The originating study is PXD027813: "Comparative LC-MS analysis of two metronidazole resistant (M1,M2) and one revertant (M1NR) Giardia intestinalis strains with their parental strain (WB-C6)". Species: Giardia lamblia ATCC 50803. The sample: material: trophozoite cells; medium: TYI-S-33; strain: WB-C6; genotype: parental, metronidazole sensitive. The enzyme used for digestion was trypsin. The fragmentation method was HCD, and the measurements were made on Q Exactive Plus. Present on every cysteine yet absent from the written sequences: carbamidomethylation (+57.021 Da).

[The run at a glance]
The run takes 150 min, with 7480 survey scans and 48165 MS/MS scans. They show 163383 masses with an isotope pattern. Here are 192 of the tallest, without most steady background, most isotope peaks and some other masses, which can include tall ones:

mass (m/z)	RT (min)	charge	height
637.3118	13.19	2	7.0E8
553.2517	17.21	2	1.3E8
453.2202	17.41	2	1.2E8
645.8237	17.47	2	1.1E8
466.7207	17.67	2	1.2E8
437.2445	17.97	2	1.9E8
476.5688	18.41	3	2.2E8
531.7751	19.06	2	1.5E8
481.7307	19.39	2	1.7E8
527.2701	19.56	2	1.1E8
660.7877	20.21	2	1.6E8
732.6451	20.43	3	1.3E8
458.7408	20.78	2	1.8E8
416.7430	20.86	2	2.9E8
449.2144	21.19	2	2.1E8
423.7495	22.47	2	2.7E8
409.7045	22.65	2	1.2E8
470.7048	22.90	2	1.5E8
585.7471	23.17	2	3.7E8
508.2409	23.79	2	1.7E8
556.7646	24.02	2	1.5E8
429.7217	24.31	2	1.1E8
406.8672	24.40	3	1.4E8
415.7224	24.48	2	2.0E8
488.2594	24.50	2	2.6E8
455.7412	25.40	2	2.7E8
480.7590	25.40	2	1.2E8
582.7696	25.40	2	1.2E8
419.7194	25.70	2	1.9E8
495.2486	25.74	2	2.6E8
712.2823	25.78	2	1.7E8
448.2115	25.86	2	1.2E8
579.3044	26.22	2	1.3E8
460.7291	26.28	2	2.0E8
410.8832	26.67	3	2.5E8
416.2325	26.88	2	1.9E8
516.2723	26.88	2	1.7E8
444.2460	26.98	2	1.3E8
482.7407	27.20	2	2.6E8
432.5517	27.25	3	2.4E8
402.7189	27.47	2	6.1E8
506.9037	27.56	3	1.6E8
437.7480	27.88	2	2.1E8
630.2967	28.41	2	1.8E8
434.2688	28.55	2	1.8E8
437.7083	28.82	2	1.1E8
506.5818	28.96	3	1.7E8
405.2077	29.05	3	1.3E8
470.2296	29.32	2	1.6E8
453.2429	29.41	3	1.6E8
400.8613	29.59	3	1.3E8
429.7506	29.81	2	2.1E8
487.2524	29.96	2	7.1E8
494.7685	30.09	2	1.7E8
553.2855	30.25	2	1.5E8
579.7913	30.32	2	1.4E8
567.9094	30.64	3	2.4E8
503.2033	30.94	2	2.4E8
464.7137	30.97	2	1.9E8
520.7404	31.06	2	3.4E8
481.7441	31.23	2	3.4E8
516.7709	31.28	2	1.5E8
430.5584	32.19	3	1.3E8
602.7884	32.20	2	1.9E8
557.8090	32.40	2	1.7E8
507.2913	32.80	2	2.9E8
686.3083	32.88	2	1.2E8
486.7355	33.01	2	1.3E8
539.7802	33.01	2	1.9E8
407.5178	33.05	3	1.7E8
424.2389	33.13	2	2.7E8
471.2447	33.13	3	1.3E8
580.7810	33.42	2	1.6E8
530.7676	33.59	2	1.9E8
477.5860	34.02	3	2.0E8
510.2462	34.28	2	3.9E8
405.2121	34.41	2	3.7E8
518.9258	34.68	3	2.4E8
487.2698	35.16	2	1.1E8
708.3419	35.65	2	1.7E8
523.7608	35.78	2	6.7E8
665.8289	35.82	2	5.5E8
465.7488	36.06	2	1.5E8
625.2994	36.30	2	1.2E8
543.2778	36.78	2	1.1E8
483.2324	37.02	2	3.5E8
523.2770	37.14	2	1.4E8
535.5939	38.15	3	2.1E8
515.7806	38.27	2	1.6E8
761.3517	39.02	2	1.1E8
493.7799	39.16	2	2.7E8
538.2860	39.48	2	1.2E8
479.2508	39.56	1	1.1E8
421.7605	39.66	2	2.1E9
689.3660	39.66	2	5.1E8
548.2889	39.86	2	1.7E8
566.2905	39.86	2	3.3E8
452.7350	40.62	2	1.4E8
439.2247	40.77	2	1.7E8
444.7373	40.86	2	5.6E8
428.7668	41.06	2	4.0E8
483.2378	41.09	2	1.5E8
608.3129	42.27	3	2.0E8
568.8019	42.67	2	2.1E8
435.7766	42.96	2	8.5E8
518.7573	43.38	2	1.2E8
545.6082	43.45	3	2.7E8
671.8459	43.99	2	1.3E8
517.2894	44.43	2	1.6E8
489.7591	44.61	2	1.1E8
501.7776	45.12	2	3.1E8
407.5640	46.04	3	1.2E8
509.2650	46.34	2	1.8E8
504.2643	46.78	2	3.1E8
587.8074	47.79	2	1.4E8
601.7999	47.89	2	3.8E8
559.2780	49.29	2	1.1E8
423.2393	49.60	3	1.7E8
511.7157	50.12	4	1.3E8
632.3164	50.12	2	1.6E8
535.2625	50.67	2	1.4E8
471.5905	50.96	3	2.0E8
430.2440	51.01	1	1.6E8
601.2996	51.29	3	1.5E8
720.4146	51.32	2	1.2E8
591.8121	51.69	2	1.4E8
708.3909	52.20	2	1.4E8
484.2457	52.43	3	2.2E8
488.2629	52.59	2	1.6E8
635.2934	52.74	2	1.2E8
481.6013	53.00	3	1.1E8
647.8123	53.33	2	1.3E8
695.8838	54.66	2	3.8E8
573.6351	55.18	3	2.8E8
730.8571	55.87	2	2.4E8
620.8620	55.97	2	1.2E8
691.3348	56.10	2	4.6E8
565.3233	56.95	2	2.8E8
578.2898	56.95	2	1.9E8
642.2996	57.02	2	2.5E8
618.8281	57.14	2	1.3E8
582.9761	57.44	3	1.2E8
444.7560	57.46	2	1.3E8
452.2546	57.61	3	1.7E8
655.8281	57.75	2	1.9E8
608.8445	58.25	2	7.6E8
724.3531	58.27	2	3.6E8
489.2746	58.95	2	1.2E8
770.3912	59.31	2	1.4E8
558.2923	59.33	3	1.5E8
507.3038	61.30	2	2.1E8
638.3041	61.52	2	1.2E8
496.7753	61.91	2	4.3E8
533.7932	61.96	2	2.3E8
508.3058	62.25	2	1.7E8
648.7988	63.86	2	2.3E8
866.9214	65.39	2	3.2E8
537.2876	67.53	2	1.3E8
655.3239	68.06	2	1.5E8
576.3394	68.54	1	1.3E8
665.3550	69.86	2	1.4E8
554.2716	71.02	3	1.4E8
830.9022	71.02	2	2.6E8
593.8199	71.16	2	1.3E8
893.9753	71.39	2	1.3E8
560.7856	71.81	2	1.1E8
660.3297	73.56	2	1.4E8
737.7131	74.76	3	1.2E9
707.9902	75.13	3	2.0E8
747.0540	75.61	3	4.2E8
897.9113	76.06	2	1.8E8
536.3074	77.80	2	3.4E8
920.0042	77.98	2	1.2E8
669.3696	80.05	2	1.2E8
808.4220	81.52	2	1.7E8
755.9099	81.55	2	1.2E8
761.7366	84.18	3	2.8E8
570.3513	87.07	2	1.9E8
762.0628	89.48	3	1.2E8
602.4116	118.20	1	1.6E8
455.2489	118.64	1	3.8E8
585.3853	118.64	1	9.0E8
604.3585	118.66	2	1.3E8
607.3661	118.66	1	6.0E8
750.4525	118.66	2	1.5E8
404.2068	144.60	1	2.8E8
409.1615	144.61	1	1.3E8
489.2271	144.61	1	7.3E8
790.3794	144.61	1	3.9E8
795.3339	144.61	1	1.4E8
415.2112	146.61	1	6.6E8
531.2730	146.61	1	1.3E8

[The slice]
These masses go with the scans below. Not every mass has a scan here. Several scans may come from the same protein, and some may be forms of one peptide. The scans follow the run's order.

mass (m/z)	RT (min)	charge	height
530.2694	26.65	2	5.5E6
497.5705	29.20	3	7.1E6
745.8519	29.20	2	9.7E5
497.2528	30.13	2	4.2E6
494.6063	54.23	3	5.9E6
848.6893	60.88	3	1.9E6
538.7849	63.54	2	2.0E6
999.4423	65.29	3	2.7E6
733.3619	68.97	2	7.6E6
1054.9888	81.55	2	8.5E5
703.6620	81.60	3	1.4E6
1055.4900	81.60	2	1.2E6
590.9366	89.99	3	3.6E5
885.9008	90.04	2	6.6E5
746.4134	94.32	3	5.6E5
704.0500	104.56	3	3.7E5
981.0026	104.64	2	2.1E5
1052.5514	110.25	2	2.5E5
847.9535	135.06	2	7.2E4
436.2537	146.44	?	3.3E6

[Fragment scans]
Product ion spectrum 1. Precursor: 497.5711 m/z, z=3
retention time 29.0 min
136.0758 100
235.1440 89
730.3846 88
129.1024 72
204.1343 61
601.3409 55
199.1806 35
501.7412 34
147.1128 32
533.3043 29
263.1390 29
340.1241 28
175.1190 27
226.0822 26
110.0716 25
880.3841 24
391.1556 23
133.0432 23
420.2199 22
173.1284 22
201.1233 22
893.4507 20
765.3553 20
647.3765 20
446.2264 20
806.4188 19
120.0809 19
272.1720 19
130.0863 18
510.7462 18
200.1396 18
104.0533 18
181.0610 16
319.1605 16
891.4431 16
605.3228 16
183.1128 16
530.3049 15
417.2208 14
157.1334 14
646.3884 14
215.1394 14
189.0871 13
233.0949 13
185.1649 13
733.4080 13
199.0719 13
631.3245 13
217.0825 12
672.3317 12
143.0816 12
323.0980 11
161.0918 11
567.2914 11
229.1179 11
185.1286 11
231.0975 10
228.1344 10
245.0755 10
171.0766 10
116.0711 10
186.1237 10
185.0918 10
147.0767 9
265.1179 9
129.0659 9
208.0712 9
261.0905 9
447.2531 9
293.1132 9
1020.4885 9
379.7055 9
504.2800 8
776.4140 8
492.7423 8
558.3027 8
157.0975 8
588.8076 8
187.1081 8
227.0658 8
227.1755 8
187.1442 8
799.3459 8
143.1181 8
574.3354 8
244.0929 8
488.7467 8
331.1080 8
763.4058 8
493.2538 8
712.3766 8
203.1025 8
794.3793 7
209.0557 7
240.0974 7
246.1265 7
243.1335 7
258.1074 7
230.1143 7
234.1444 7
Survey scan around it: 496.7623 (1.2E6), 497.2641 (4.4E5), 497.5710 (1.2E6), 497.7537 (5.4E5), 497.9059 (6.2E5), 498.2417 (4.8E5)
Fragment annotation: 147.1128: y1 +K, 204.1343: y2 +G, 319.1605: y3 +D, 447.2531: y4 +K, 647.3765: y6 +SL, 776.4140: y7 +E, 891.4431: y8 +D, 446.2264: y8++, 1020.4885: y9 +E, 510.7462: y9++, 567.2914: y10++ +L, 244.0929: b2 +EN, 129.1024: y1-H2O, 130.0863: y1-NH3, 186.1237: y2-H2O, 187.1081: y2-NH3, 379.7055: y7-H2O++, 501.7412: y9-H2O++, 672.3317: y12-H2O++, 226.0822: b2-H2O, 227.0658: b2-NH3, 340.1241: b3-H2O
Best candidate: ENNLEDESLKDGK [very likely, 95%]
From: Glutamate synthase (GL50803_007195, A8BRQ2)

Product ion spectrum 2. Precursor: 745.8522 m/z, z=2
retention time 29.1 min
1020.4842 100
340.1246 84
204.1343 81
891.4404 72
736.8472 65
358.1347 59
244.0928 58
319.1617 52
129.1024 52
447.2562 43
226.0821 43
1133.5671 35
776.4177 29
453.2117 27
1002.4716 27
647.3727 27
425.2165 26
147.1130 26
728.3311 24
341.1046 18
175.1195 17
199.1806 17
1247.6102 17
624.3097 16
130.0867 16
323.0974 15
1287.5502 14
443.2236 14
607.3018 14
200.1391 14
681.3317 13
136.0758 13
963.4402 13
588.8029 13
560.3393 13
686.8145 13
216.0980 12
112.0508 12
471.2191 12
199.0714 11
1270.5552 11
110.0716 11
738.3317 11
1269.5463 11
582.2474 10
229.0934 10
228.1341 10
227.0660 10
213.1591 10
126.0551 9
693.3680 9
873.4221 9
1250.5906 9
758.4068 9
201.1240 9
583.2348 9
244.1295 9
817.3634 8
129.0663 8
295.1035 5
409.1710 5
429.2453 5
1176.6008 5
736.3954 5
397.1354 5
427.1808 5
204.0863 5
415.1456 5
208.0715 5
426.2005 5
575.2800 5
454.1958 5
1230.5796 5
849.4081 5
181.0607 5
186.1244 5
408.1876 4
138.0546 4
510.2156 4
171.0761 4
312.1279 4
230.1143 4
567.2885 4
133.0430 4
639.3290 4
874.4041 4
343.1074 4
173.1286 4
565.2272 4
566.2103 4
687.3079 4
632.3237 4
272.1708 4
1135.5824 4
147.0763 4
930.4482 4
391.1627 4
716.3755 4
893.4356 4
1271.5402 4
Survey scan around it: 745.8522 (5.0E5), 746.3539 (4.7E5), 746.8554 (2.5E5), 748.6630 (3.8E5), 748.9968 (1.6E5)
Same neutral mass as scan 1, at another charge and at about the same time. Recurring here: scan 1's y2, y3, y4, y6, y7, y8, y9 and y10++.
Fragment annotation: 147.1130: y1 +K, 204.1343: y2 +G, 319.1617: y3 +D, 447.2562: y4 +K, 560.3393: y5 +L, 647.3727: y6 +S, 776.4177: y7 +E, 891.4404: y8 +D, 1020.4842: y9 +E, 1133.5671: y10 +L, 567.2885: y10++, 1247.6102: y11 +N, 624.3097: y11++, 681.3317: y12++ +N, 244.0928: b2 +EN, 358.1347: b3 +N, 471.2191: b4 +L, 129.1024: y1-H2O, 130.0867: y1-NH3, 186.1244: y2-H2O, 429.2453: y4-H2O, 758.4068: y7-H2O, 1002.4716: y9-H2O, 1230.5796: y11-NH3, 226.0821: b2-H2O, 227.0660: b2-NH3, 340.1246: b3-H2O, 453.2117: b4-H2O, 454.1958: b4-NH3, 582.2474: b5-H2O, 583.2348: b5-NH3, 216.0980: a2, 443.2236: a4, 736.8472: prec-H2O++, 173.1286: int. SL-CO, 200.1391: int. NL-CO, 201.1240: int. SL, 228.1341: int. NL, 229.0934: int. NN, 244.1295: int. KD
Best candidate: ENNLEDESLKDGK [very likely, 95%]
From: Glutamate synthase (GL50803_007195, A8BRQ2)

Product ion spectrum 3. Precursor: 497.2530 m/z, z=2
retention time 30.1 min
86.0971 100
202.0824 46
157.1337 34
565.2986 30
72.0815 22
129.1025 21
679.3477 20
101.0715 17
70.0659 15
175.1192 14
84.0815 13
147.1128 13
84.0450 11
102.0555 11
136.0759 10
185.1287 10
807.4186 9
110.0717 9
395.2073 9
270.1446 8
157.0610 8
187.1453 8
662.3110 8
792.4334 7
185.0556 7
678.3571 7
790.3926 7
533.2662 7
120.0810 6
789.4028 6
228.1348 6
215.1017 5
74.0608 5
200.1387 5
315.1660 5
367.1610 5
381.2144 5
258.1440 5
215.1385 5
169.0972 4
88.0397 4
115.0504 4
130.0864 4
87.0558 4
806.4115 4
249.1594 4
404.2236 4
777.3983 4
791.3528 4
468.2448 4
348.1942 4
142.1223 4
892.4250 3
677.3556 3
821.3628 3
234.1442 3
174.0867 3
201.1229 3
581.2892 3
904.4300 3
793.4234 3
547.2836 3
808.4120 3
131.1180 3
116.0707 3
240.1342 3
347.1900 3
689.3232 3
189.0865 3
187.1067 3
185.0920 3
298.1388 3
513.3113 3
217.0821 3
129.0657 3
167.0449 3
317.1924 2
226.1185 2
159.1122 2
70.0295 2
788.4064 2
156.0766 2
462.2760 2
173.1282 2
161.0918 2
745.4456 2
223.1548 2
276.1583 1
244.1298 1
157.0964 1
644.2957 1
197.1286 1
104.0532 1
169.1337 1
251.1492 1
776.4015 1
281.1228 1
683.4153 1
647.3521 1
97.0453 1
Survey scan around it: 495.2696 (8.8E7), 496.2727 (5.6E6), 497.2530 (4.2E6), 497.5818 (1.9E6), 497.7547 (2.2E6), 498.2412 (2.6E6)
Fragment annotation: 147.1128: y1 +K, 234.1442: y2 +S, 381.2144: y3 +F, 468.2448: y4 +S, 565.2986: y5 +P, 679.3477: y6 +N, 792.4334: y7 +I, 202.0824: b2 +SN, 315.1660: b3 +I, 129.1025: y1-H2O, 130.0864: y1-NH3, 547.2836: y5-H2O, 662.3110: y6-NH3, 185.0556: b2-NH3, 298.1388: b3-NH3, 174.0867: a2, 157.0964: int. PS-CO, 185.0920: int. PS, 200.1387: int. NI-CO, 228.1348: int. NI, 70.0659: imm P, 84.0815: imm K-NH3, 86.0971: imm L/I, 87.0558: imm N, 120.0810: imm F
Best candidate: SNINPSFSK [near certain, 99%]
From: Glutamate synthase (GL50803_007195, A8BRQ2)

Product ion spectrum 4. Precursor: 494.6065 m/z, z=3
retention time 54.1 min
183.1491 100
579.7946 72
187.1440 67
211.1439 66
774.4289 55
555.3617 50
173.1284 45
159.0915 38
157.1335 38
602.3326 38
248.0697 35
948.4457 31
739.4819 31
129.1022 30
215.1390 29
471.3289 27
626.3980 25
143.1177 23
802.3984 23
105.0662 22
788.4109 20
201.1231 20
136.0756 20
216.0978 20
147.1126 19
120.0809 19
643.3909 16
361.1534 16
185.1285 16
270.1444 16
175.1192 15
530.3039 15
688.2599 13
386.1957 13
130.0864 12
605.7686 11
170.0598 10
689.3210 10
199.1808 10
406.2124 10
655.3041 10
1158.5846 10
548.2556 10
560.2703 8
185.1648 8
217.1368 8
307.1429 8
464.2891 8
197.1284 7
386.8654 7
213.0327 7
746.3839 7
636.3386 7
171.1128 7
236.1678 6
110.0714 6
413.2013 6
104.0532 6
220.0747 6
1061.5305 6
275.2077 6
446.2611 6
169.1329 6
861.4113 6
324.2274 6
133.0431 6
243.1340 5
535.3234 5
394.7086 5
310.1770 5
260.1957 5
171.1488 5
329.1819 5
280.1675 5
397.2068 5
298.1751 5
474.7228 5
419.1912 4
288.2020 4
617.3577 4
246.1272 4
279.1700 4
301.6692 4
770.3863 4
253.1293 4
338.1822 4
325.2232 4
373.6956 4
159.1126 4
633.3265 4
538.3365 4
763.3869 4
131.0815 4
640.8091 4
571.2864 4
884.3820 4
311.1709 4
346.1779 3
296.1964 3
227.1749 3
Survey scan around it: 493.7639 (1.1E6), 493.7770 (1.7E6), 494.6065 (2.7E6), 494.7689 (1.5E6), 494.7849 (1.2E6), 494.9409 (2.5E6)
Fragment annotation: 147.1126: y1 +K, 275.2077: y2 +K, 471.3289: y4 +PV, 236.1678: y4++, 746.3839: y6 +CD, 373.6956: y6++, 861.4113: y7 +D, 948.4457: y8 +S, 474.7228: y8++, 1061.5305: y9 +I, 1158.5846: y10 +P, 579.7946: y10++, 386.8654: y10+++, 636.3386: y11++ +I, 211.1439: b2 +LP, 324.2274: b3 +I, 129.1022: y1-H2O, 130.0864: y1-NH3, 571.2864: y10-NH3++, 183.1491: a2, 280.1675: int. PIS-H2O, 298.1751: int. PIS, 325.2232: int. PVK, 413.2013: int. PISD, 688.2599: int. PISDCD, 133.0431: imm C(cam)
Best candidate: LPIPISDCDPVKK [near certain, 99%]
From: Glutamate synthase (GL50803_007195, A8BRQ2)

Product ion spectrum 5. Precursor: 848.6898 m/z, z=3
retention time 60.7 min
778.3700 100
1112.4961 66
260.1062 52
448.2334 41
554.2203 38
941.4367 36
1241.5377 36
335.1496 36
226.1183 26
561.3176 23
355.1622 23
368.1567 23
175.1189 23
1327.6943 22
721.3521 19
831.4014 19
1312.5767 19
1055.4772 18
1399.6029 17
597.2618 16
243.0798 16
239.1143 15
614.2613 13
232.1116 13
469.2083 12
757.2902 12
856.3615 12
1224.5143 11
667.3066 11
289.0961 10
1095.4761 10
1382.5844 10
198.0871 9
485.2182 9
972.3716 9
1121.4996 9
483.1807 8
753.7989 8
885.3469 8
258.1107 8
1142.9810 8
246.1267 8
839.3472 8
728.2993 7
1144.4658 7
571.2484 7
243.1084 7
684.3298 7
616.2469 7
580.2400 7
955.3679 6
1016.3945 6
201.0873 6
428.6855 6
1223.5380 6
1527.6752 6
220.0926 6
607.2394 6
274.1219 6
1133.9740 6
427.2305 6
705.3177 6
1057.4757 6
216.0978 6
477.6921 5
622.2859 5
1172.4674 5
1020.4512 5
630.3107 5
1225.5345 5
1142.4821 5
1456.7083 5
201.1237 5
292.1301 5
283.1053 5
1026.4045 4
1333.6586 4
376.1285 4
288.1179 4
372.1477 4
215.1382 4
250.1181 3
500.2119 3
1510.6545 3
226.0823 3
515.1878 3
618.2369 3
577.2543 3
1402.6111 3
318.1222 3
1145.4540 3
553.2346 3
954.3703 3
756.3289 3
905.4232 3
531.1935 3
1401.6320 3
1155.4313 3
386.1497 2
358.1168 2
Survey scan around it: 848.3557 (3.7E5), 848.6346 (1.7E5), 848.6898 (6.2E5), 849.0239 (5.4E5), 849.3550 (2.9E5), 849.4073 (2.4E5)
Fragment annotation: 175.1189: y1 +R, 335.1496: y2 +C, 448.2334: y3 +L, 561.3176: y4 +I, 721.3521: y5 +C, 778.3700: y6 +G, 941.4367: y7 +Y, 1055.4772: y8 +N, 1112.4961: y9 +G, 1241.5377: y10 +E, 1312.5767: y11 +A, 1399.6029: y12 +S, 1527.6752: y13 +Q, 1142.4821: y19++, 260.1062: b2 +VC, 485.2182: b4 +PQ, 614.2613: b5 +E, 728.2993: b6 +N, 856.3615: b7 +Q, 1016.3945: b8 +C, 318.1222: y2-NH3, 1095.4761: y9-NH3, 1223.5380: y10-H2O, 1224.5143: y10-NH3, 1382.5844: y12-NH3, 1510.6545: y13-NH3, 1133.9740: y19-NH3++, 232.1116: a2, 198.0871: int. QS-H2O, 201.0873: int. AE, 216.0978: int. QS, 226.1183: int. PQ, 243.1084: int. NQ, 246.1267: int. CI-CO, 258.1107: int. QE, 274.1219: int. CI, 288.1179: int. SAE, 289.0961: int. QC, 355.1622: int. PQE, 358.1168: int. CQS-H2O, 376.1285: int. CQS, 386.1497: int. CPQ, 500.2119: int. QENQ, 515.1878: int. CPQE, 597.2618: int. PQENQ, 757.2902: int. PQENQC, 1142.9810: y19++ iso1
Best candidate: VCPQENQCQSAEGNYGCILCR with an M+1 precursor [near certain, 99%]
From: Glutamate synthase (GL50803_007195, A8BRQ2)

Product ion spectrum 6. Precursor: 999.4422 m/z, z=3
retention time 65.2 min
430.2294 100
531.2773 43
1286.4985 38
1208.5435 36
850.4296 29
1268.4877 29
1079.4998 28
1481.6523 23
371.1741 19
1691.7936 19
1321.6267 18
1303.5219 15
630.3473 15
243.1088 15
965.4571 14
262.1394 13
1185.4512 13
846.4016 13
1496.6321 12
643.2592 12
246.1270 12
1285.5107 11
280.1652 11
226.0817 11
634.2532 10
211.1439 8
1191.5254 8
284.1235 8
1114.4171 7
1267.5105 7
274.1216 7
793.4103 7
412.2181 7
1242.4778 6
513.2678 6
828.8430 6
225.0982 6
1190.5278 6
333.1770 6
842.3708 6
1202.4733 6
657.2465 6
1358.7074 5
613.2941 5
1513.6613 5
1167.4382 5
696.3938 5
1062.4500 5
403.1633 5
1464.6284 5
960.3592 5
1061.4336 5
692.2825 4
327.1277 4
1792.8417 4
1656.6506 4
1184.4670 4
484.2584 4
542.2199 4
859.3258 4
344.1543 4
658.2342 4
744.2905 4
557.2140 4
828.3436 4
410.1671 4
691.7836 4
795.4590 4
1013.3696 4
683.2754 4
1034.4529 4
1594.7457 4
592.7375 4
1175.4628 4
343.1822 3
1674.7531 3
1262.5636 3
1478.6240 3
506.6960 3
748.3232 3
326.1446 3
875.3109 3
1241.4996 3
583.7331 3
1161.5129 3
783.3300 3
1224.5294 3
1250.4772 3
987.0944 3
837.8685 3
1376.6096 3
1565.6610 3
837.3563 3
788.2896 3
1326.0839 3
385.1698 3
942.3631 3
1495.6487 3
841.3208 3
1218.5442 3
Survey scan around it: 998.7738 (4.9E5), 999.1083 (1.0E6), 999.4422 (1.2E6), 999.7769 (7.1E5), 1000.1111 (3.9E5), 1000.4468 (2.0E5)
Fragment annotation: 262.1394: y2 +DK, 333.1770: y3 +A, 430.2294: y4 +P, 531.2773: y5 +T, 630.3473: y6 +V, 793.4103: y7 +Y, 850.4296: y8 +G, 965.4571: y9 +D, 1079.4998: y10 +N, 1208.5435: y11 +E, 1321.6267: y12 +I, 1481.6523: y13 +C, 1594.7457: y14 +I, 1691.7936: y15 +P, 846.4016: y15++, 1792.8417: y16 +T, 1326.0839: y24++, 1376.6096: y25++ +T, 243.1088: b2 +QN, 344.1543: b3 +T, 1202.4733: b11, 1303.5219: b12 +T, 1513.6613: b14 +PI, 837.3563: b15++ +C, 412.2181: y4-H2O, 513.2678: y5-H2O, 1190.5278: y11-H2O, 1191.5254: y11-NH3, 1464.6284: y13-NH3, 1674.7531: y15-NH3, 225.0982: b2-H2O, 226.0817: b2-NH3, 326.1446: b3-H2O, 327.1277: b3-NH3, 542.2199: b5-H2O, 657.2465: b6-H2O, 658.2342: b6-NH3, 788.2896: b7-H2O, 1013.3696: b9-NH3, 506.6960: b9-H2O++, 1114.4171: b10-NH3, 557.2140: b10-H2O++, 1184.4670: b11-H2O, 1185.4512: b11-NH3, 592.7375: b11-H2O++, 1285.5107: b12-H2O, 1286.4985: b12-NH3, 643.2592: b12-H2O++, 691.7836: b13-H2O++, 692.2825: b13-NH3++, 1495.6487: b14-H2O, 1496.6321: b14-NH3, 748.3232: b14-H2O++, 1656.6506: b15-NH3, 828.3436: b15-H2O++, 828.8430: b15-NH3++, 211.1439: int. PI, 246.1270: int. IC-CO, 274.1216: int. IC, 284.1235: int. PAD, 371.1741: int. PIC, 385.1698: int. TPAD, 403.1633: int. CIE, 484.2584: int. PICI
Best candidate: QNTTDDMSHTATPICIENDGYVTPADK with an M+2 precursor [near certain, 99%]
From: Glutamate synthase (GL50803_007195, A8BRQ2)

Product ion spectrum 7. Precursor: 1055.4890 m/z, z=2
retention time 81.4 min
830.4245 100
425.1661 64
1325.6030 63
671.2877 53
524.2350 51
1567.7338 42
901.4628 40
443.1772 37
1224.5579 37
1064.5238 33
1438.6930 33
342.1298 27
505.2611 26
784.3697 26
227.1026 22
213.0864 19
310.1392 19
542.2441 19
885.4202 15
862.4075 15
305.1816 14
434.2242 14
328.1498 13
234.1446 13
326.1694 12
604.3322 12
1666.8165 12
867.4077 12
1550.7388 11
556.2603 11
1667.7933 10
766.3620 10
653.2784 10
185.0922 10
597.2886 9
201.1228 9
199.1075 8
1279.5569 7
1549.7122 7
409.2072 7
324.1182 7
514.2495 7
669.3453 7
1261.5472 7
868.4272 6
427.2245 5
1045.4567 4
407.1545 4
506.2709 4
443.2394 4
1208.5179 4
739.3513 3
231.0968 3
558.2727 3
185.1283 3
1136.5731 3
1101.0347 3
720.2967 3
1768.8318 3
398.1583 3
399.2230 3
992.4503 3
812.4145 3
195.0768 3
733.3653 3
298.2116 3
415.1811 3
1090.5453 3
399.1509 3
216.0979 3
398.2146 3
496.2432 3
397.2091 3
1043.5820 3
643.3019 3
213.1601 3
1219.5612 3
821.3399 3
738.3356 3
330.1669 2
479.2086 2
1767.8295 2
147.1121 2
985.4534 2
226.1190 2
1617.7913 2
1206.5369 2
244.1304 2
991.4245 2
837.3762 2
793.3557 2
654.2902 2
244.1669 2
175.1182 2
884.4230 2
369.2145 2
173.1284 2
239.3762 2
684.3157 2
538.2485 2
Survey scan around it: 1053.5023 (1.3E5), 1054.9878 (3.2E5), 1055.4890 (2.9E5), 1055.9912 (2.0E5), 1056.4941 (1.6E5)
Fragment annotation: 147.1121: y1 +K, 234.1446: y2 +S, 305.1816: y3 +A, 434.2242: y4 +E, 505.2611: y5 +A, 604.3322: y6 +V, 733.3653: y7 +E, 830.4245: y8 +P, 901.4628: y9 +A, 1064.5238: y10 +Y, 1224.5579: y11 +C, 1325.6030: y12 +T, 1438.6930: y13 +L, 1567.7338: y14 +E, 1666.8165: y15 +V, 1767.8295: y16 +T, 884.4230: y16++, 213.0864: b2 +DP, 342.1298: b3 +E, 443.1772: b4 +T, 542.2441: b5 +V, 671.2877: b6 +E, 784.3697: b7 +L, 885.4202: b8 +T, 1045.4567: b9 +C, 1208.5179: b10 +Y, 1279.5569: b11 +A, 812.4145: y8-H2O, 1206.5369: y11-H2O, 1549.7122: y14-H2O, 195.0768: b2-H2O, 324.1182: b3-H2O, 425.1661: b4-H2O, 524.2350: b5-H2O, 653.2784: b6-H2O, 766.3620: b7-H2O, 867.4077: b8-H2O, 1261.5472: b11-H2O, 185.0922: a2, 415.1811: a4, 514.2495: a5, 173.1284: int. TV-CO, 199.1075: int. PE-CO, 201.1228: int. TV, 227.1026: int. PE, 231.0968: int. ET, 310.1392: int. PET-H2O, 326.1694: int. PEV, 328.1498: int. PET, 330.1669: int. ETV, 397.2091: int. APEV, 556.2603: int. PETVE, 597.2886: int. PEVAEA, 669.3453: int. PETVEL, 1768.8318: y16 iso1
Best candidate: DPETVELTCYAPEVAEASK with an M+1 precursor [near certain, 99%]
From: Glutamate synthase (GL50803_007195, A8BRQ2)

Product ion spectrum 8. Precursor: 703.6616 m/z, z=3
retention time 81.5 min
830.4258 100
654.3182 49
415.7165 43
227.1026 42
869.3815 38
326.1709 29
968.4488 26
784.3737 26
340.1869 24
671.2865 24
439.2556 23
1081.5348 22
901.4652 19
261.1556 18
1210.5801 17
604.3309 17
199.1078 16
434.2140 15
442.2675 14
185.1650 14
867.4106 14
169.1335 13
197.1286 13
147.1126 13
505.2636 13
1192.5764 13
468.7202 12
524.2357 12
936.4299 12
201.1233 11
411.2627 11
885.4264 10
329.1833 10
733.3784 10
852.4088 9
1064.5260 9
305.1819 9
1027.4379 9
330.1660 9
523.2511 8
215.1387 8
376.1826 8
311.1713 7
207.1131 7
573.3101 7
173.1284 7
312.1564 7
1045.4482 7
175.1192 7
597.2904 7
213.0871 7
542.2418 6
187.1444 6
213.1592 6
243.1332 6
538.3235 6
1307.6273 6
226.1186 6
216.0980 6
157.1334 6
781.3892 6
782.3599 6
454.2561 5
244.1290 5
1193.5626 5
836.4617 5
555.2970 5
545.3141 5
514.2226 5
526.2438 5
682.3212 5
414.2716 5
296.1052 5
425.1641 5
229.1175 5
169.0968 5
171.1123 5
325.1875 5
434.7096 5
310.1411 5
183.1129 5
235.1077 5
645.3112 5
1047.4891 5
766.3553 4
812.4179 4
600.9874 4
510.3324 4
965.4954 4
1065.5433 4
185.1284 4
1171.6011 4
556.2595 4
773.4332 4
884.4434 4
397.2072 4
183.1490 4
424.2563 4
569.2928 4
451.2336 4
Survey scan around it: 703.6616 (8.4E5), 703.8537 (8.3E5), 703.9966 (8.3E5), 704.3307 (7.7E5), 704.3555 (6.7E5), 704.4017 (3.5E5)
Fragment annotation: 147.1126: y1 +K, 305.1819: y3 +AS, 505.2636: y5 +AE, 604.3309: y6 +V, 733.3784: y7 +E, 830.4258: y8 +P, 415.7165: y8++, 901.4652: y9 +A, 451.2336: y9++, 1064.5260: y10 +Y, 213.0871: b2 +DP, 542.2418: b5 +ETV, 671.2865: b6 +E, 784.3737: b7 +L, 885.4264: b8 +T, 1045.4482: b9 +C, 244.1290: y5-H2O++, 812.4179: y8-H2O, 1047.4891: y10-NH3, 425.1641: b4-H2O, 524.2357: b5-H2O, 766.3553: b7-H2O, 867.4106: b8-H2O, 1027.4379: b9-H2O, 312.1564: int. ETV-H2O, 326.1709: int. PEV, 330.1660: int. ETV, 397.2072: int. APEV, 556.2595: int. PETVE, 597.2904: int. PEVAEA
Best candidate: DPETVELTCYAPEVAEASK [near certain, 99%]
From: Glutamate synthase (GL50803_007195, A8BRQ2)

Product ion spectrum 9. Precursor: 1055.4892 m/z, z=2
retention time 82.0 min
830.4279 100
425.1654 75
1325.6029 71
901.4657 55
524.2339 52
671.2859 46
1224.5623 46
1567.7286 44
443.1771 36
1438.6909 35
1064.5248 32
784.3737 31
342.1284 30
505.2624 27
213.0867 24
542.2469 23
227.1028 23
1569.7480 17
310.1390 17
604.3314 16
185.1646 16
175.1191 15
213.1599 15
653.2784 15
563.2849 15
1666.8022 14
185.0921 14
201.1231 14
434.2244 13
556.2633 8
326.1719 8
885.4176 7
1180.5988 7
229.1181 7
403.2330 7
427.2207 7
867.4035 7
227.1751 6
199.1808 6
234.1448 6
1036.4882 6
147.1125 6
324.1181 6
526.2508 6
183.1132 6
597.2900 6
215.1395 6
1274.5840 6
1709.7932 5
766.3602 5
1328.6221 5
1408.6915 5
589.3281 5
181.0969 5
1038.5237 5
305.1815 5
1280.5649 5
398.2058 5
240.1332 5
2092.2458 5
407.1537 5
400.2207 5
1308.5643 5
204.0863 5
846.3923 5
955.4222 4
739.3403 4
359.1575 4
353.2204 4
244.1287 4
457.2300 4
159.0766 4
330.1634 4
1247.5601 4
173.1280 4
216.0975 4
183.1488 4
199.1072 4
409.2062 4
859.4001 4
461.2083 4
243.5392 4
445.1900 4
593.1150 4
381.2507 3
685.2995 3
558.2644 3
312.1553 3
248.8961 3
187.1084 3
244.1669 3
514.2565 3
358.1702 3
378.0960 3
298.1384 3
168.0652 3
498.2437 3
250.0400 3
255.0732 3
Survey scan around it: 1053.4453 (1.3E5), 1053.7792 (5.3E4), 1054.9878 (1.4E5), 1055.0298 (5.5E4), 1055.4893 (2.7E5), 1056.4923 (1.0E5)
Fragment annotation: 147.1125: y1 +K, 234.1448: y2 +S, 305.1815: y3 +A, 434.2244: y4 +E, 505.2624: y5 +A, 604.3314: y6 +V, 830.4279: y8 +PE, 901.4657: y9 +A, 1064.5248: y10 +Y, 1224.5623: y11 +C, 1325.6029: y12 +T, 1438.6909: y13 +L, 1567.7286: y14 +E, 1666.8022: y15 +V, 213.0867: b2 +DP, 342.1284: b3 +E, 443.1771: b4 +T, 542.2469: b5 +V, 671.2859: b6 +E, 784.3737: b7 +L, 885.4176: b8 +T, 1308.5643: y12-NH3, 324.1181: b3-H2O, 425.1654: b4-H2O, 524.2339: b5-H2O, 653.2784: b6-H2O, 766.3602: b7-H2O, 867.4035: b8-H2O, 185.0921: a2, 159.0766: int. AS, 173.1280: int. TV-CO, 183.1132: int. TV-H2O, 199.1072: int. PE-CO, 201.1231: int. TV, 215.1395: int. LT, 227.1028: int. PE, 229.1181: int. VE, 298.1384: int. APE, 312.1553: int. ETV-H2O, 326.1719: int. PEV, 330.1634: int. ETV, 359.1575: int. AEAS, 427.2207: int. PETV, 526.2508: int. PEVAE, 556.2633: int. PETVE, 597.2900: int. PEVAEA
Best candidate: DPETVELTCYAPEVAEASK with an M+1 precursor [near certain, 99%]
From: Glutamate synthase (GL50803_007195, A8BRQ2)

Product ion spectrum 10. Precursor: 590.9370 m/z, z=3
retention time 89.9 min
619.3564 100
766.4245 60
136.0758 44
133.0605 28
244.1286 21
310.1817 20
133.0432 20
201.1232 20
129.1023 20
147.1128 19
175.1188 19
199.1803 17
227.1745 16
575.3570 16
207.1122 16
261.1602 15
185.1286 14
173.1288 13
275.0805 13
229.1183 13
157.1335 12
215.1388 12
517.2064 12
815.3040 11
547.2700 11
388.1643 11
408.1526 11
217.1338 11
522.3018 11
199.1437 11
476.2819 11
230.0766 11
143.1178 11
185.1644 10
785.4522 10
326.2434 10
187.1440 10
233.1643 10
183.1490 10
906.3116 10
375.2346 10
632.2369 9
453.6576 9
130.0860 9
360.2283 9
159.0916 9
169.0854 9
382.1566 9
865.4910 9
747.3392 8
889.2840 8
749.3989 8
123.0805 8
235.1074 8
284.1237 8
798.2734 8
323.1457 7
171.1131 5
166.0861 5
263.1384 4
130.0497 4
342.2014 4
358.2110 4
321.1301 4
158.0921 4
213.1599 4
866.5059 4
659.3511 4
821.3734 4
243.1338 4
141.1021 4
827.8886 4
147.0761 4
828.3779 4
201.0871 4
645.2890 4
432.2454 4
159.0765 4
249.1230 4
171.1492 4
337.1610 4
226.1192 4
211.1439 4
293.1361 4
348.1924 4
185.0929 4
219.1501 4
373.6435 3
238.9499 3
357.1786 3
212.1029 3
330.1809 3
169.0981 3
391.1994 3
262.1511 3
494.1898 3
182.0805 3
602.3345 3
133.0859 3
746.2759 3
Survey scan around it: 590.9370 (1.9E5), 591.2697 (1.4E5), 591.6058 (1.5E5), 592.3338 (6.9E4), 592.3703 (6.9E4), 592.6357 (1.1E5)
Fragment annotation: 175.1188: y1 +R, 262.1511: y2 +S, 375.2346: y3 +I, 522.3018: y4 +F, 619.3564: y5 +P, 310.1817: y5++, 766.4245: y6 +F, 865.4910: y7 +V, 275.0805: b2 +CN, 388.1643: b3 +L, 517.2064: b4 +E, 632.2369: b5 +D, 746.2759: b6 +N, 906.3116: b7 +C, 158.0921: y1-NH3, 358.2110: y3-NH3, 602.3345: y5-NH3, 749.3989: y6-NH3, 889.2840: b7-NH3, 133.0432: a1, 330.1809: int. FIS-H2O, 348.1924: int. FIS, 357.1786: int. NLE
Best candidate: CNLEDNCVFPFISR [near certain, 99%]
From: Glutamate synthase (GL50803_007195, A8BRQ2)

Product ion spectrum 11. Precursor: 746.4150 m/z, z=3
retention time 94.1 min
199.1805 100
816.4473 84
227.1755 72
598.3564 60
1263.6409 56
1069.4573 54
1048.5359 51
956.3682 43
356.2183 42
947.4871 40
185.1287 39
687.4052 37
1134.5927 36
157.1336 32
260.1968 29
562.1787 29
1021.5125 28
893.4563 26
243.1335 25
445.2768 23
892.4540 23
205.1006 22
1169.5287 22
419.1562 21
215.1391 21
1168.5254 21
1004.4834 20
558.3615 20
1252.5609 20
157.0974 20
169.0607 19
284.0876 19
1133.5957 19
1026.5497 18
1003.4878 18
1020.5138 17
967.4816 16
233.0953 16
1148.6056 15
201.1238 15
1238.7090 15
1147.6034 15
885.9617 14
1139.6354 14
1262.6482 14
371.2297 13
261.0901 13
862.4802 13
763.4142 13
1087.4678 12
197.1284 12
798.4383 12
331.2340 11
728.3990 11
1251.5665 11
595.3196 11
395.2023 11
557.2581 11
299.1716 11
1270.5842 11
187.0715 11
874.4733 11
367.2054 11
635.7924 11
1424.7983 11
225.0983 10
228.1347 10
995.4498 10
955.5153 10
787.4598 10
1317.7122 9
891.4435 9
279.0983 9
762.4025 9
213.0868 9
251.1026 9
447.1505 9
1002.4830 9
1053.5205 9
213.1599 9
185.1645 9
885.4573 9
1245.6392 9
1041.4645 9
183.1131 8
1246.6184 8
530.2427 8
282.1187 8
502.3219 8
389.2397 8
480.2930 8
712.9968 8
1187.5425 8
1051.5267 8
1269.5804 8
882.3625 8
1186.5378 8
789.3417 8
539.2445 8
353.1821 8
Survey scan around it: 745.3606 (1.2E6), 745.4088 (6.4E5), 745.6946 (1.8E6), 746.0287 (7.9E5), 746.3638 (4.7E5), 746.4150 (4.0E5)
Fragment annotation: 598.3564: y5, 955.5153: y8 +DEI, 1026.5497: y9 +A, 1139.6354: y10 +I, 1238.7090: y11 +V, 1424.7983: y13 +SV, 862.4802: y16++ +DAL, 185.1287: b2 +LA, 157.1336: a2
Best candidate: LAETVDALSVVIADEIPPEKK [very likely, 90%]
From: Glutamate synthase (GL50803_007195, A8BRQ2)

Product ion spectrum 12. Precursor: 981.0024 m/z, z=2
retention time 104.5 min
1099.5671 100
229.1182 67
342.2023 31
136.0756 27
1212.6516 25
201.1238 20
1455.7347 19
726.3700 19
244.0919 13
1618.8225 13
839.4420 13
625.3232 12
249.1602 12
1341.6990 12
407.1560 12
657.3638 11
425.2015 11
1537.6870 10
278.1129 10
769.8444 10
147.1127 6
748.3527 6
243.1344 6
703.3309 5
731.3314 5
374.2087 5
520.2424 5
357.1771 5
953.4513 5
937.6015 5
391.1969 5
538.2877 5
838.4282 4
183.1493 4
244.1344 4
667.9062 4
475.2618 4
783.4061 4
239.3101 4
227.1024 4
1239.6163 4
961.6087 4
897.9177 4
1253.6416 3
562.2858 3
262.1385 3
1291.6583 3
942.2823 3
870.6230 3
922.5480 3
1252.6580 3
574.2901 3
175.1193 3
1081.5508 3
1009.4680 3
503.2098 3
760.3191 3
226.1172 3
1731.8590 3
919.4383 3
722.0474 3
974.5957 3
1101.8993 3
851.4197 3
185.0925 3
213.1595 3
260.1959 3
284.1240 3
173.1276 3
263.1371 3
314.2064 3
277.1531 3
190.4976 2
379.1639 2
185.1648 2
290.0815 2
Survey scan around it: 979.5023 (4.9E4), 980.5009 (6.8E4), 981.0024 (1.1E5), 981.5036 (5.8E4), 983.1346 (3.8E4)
Fragment annotation: 147.1127: y1 +K, 262.1385: y2 +D, 425.2015: y3 +Y, 538.2877: y4 +I, 625.3232: y5 +S, 726.3700: y6 +T, 839.4420: y7 +L, 1099.5671: y9 +PY, 1212.6516: y10 +L, 1341.6990: y11 +E, 1455.7347: y12 +N, 1618.8225: y13 +Y, 1731.8590: y14 +L, 229.1182: b2 +VE, 342.2023: b3 +L, 748.3527: b6 +YNE, 1081.5508: y9-H2O, 731.3314: b6-NH3, 201.1238: a2, 314.2064: a3, 243.1344: int. EL, 244.0919: int. NE, 249.1602: int. LY-CO, 277.1531: int. LY, 278.1129: int. YN, 357.1771: int. NEL, 374.2087: int. LPY, 391.1969: int. LYN, 407.1560: int. YNE, 520.2424: int. ELYN, 562.2858: int. PYLTS, 136.0756: imm Y
Best candidate: VELYNELPYLTSIYDK with an M+1 precursor [near certain, 99%]
From: Glutamate synthase (GL50803_007195, A8BRQ2)

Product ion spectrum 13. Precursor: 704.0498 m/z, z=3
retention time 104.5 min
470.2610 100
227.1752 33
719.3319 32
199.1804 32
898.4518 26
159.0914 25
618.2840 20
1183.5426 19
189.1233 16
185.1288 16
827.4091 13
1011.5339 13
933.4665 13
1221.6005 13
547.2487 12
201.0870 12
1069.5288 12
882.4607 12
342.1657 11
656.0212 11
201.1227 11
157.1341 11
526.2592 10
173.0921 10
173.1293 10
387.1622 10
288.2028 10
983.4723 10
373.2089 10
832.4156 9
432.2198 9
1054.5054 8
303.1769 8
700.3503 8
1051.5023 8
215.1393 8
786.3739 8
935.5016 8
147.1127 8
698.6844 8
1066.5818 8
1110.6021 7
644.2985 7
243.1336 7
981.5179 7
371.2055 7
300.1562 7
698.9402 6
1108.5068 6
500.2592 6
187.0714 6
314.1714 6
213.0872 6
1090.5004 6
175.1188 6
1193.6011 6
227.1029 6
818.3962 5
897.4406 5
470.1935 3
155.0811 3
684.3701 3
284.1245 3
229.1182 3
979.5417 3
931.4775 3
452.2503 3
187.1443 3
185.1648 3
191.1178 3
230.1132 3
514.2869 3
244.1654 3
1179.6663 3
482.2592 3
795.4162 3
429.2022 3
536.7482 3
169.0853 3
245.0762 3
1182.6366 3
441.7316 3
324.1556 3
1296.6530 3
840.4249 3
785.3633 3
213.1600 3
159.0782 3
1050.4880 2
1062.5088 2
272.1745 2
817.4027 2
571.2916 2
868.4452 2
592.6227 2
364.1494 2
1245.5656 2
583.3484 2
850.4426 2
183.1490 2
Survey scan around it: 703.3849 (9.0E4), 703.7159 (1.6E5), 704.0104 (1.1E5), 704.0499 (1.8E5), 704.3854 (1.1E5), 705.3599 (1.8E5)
Fragment annotation: 147.1127: y1 +K, 373.2089: y3 +PE, 470.2610: y4 +P, 583.3484: y5 +I, 827.4091: y7 +DE, 898.4518: y8 +A, 1011.5339: y9 +I, 1110.6021: y10 +V, 185.1288: b2 +LA, 314.1714: b3 +E, 514.2869: b5 +TV, 700.3503: b7 +DA, 452.2503: y4-H2O, 795.4162: b8-H2O, 882.4607: b9-H2O, 981.5179: b10-H2O, 157.1341: a2, 300.1562: int. DAL, 324.1556: int. PPE
Best candidate: LAETVDALSVVIADEIPPEK with an M+1 precursor [near certain, 99%]
From: Glutamate synthase (GL50803_007195, A8BRQ2)

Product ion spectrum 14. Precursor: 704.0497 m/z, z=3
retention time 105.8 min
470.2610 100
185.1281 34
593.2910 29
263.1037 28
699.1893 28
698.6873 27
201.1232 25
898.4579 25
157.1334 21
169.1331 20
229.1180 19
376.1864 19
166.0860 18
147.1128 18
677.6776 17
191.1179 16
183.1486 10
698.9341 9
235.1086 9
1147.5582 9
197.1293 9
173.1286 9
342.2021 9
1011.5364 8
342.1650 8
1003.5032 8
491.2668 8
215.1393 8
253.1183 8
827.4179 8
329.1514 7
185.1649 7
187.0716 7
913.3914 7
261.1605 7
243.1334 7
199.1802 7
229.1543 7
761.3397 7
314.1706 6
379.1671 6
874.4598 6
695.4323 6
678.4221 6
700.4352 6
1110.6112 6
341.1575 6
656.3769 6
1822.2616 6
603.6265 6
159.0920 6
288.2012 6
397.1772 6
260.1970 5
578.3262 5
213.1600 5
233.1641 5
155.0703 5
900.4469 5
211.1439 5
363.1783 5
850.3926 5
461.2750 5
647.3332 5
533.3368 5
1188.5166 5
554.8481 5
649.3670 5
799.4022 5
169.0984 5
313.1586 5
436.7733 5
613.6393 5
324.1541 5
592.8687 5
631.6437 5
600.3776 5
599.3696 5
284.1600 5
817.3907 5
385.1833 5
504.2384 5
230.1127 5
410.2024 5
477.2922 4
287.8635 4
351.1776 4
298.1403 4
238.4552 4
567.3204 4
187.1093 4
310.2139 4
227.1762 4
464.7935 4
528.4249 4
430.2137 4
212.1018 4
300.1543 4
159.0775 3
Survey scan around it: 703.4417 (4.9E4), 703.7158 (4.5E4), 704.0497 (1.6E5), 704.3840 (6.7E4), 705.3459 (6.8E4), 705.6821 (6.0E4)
Fragment annotation: 147.1128: y1 +K, 187.1093: y3++ +PE, 470.2610: y4 +P, 827.4179: y7 +DEI, 898.4579: y8 +A, 1011.5364: y9 +I, 1110.6112: y10 +V, 185.1281: b2 +LA, 314.1706: b3 +E, 157.1334: a2, 300.1543: int. DAL, 324.1541: int. PPE
Best candidate: LAETVDALSVVIADEIPPEK with an M+1 precursor [very likely, 90%]
From: Glutamate synthase (GL50803_007195, A8BRQ2)

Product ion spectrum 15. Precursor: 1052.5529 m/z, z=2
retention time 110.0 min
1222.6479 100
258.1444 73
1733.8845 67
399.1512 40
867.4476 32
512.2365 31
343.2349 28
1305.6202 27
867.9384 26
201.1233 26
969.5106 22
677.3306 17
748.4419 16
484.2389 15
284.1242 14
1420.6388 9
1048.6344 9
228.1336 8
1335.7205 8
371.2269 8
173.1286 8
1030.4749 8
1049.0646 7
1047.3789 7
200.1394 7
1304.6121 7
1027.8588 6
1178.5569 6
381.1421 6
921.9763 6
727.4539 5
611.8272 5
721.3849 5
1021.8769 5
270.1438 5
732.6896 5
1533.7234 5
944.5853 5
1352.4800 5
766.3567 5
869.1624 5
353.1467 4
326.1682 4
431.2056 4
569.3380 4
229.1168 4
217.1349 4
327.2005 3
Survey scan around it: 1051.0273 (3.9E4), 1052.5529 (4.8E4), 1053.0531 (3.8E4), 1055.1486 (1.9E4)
Fragment annotation: 721.3849: y6, 969.5106: y8 +FT, 1222.6479: y11 +PGV, 611.8272: y11++, 1335.7205: y12 +L, 1733.8845: y16, 867.4476: y16++, 201.1233: b2 +SL, 258.1444: b3 +G, 371.2269: b4 +I, 173.1286: a2, 343.2349: a4, 229.1168: int. DL, 284.1242: int. PGE, 326.1682: int. DLP, 399.1512: int. PGED, 512.2365: int. PGEDL
Best candidate: SLGIPGEDLPGVFTANEFLK [very likely, 90%]
From: Glutamate synthase (GL50803_007195, A8BRQ2)

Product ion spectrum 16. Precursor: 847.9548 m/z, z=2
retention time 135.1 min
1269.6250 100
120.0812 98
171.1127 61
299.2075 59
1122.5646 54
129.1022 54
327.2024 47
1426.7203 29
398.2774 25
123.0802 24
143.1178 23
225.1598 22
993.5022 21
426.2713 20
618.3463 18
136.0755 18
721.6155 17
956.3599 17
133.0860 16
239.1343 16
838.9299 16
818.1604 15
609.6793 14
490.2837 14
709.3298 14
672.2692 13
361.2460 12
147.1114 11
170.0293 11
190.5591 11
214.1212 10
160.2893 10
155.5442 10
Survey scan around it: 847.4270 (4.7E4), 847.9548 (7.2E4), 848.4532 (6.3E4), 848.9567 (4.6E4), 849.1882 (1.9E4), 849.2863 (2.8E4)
Fragment annotation: 147.1114: y1 +K, 361.2460: y3 +TL, 490.2837: y4 +E, 618.3463: y5 +Q, 1122.5646: y9, 1269.6250: y10 +F, 171.1127: b2 +GL, 327.2024: b4 +VG, 426.2713: b5 +V, 129.1022: y1-H2O, 143.1178: a2, 299.2075: a4, 398.2774: a5, 120.0812: imm F
Best candidate: GLVGVFEDFLQETLK [near certain, 99%]
From: Glutamate synthase (GL50803_007195, A8BRQ2)

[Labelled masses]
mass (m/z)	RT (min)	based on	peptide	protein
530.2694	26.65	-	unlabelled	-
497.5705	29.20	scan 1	ENNLEDESLKDGK	Glutamate synthase (A8BRQ2)
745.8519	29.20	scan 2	ENNLEDESLKDGK	Glutamate synthase (A8BRQ2)
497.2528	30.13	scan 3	SNINPSFSK	Glutamate synthase (A8BRQ2)
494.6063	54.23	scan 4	LPIPISDCDPVKK	Glutamate synthase (A8BRQ2)
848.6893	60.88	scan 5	VCPQENQCQSAEGNYGCILCR with an M+1 precursor	Glutamate synthase (A8BRQ2)
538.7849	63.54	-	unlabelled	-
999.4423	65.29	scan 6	QNTTDDMSHTATPICIENDGYVTPADK with an M+2 precursor	Glutamate synthase (A8BRQ2)
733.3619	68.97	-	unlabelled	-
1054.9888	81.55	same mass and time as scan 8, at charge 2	DPETVELTCYAPEVAEASK	Glutamate synthase (A8BRQ2)
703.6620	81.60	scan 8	DPETVELTCYAPEVAEASK	Glutamate synthase (A8BRQ2)
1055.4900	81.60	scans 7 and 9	DPETVELTCYAPEVAEASK with an M+1 precursor	Glutamate synthase (A8BRQ2)
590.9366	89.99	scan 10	CNLEDNCVFPFISR	Glutamate synthase (A8BRQ2)
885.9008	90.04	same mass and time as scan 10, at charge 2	CNLEDNCVFPFISR	Glutamate synthase (A8BRQ2)
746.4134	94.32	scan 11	LAETVDALSVVIADEIPPEKK	Glutamate synthase (A8BRQ2)
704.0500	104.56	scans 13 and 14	LAETVDALSVVIADEIPPEK with an M+1 precursor	Glutamate synthase (A8BRQ2)
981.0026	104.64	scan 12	VELYNELPYLTSIYDK with an M+1 precursor	Glutamate synthase (A8BRQ2)
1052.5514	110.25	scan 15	SLGIPGEDLPGVFTANEFLK	Glutamate synthase (A8BRQ2)
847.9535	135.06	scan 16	GLVGVFEDFLQETLK	Glutamate synthase (A8BRQ2)
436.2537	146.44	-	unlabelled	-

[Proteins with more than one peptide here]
- Scans 1, 2, 3, 4, 5, 6, 7, 8, 9, 10, 11, 12, 13, 14, 15 and 16: 12 peptides of Glutamate synthase (GL50803_007195, A8BRQ2). These scans cover residues 3-29, 57-75, 91-103, 193-213, 216-230, 284-299, 322-330, 472-492, 513-525, 636-655 and 657-670 of its 910 residues.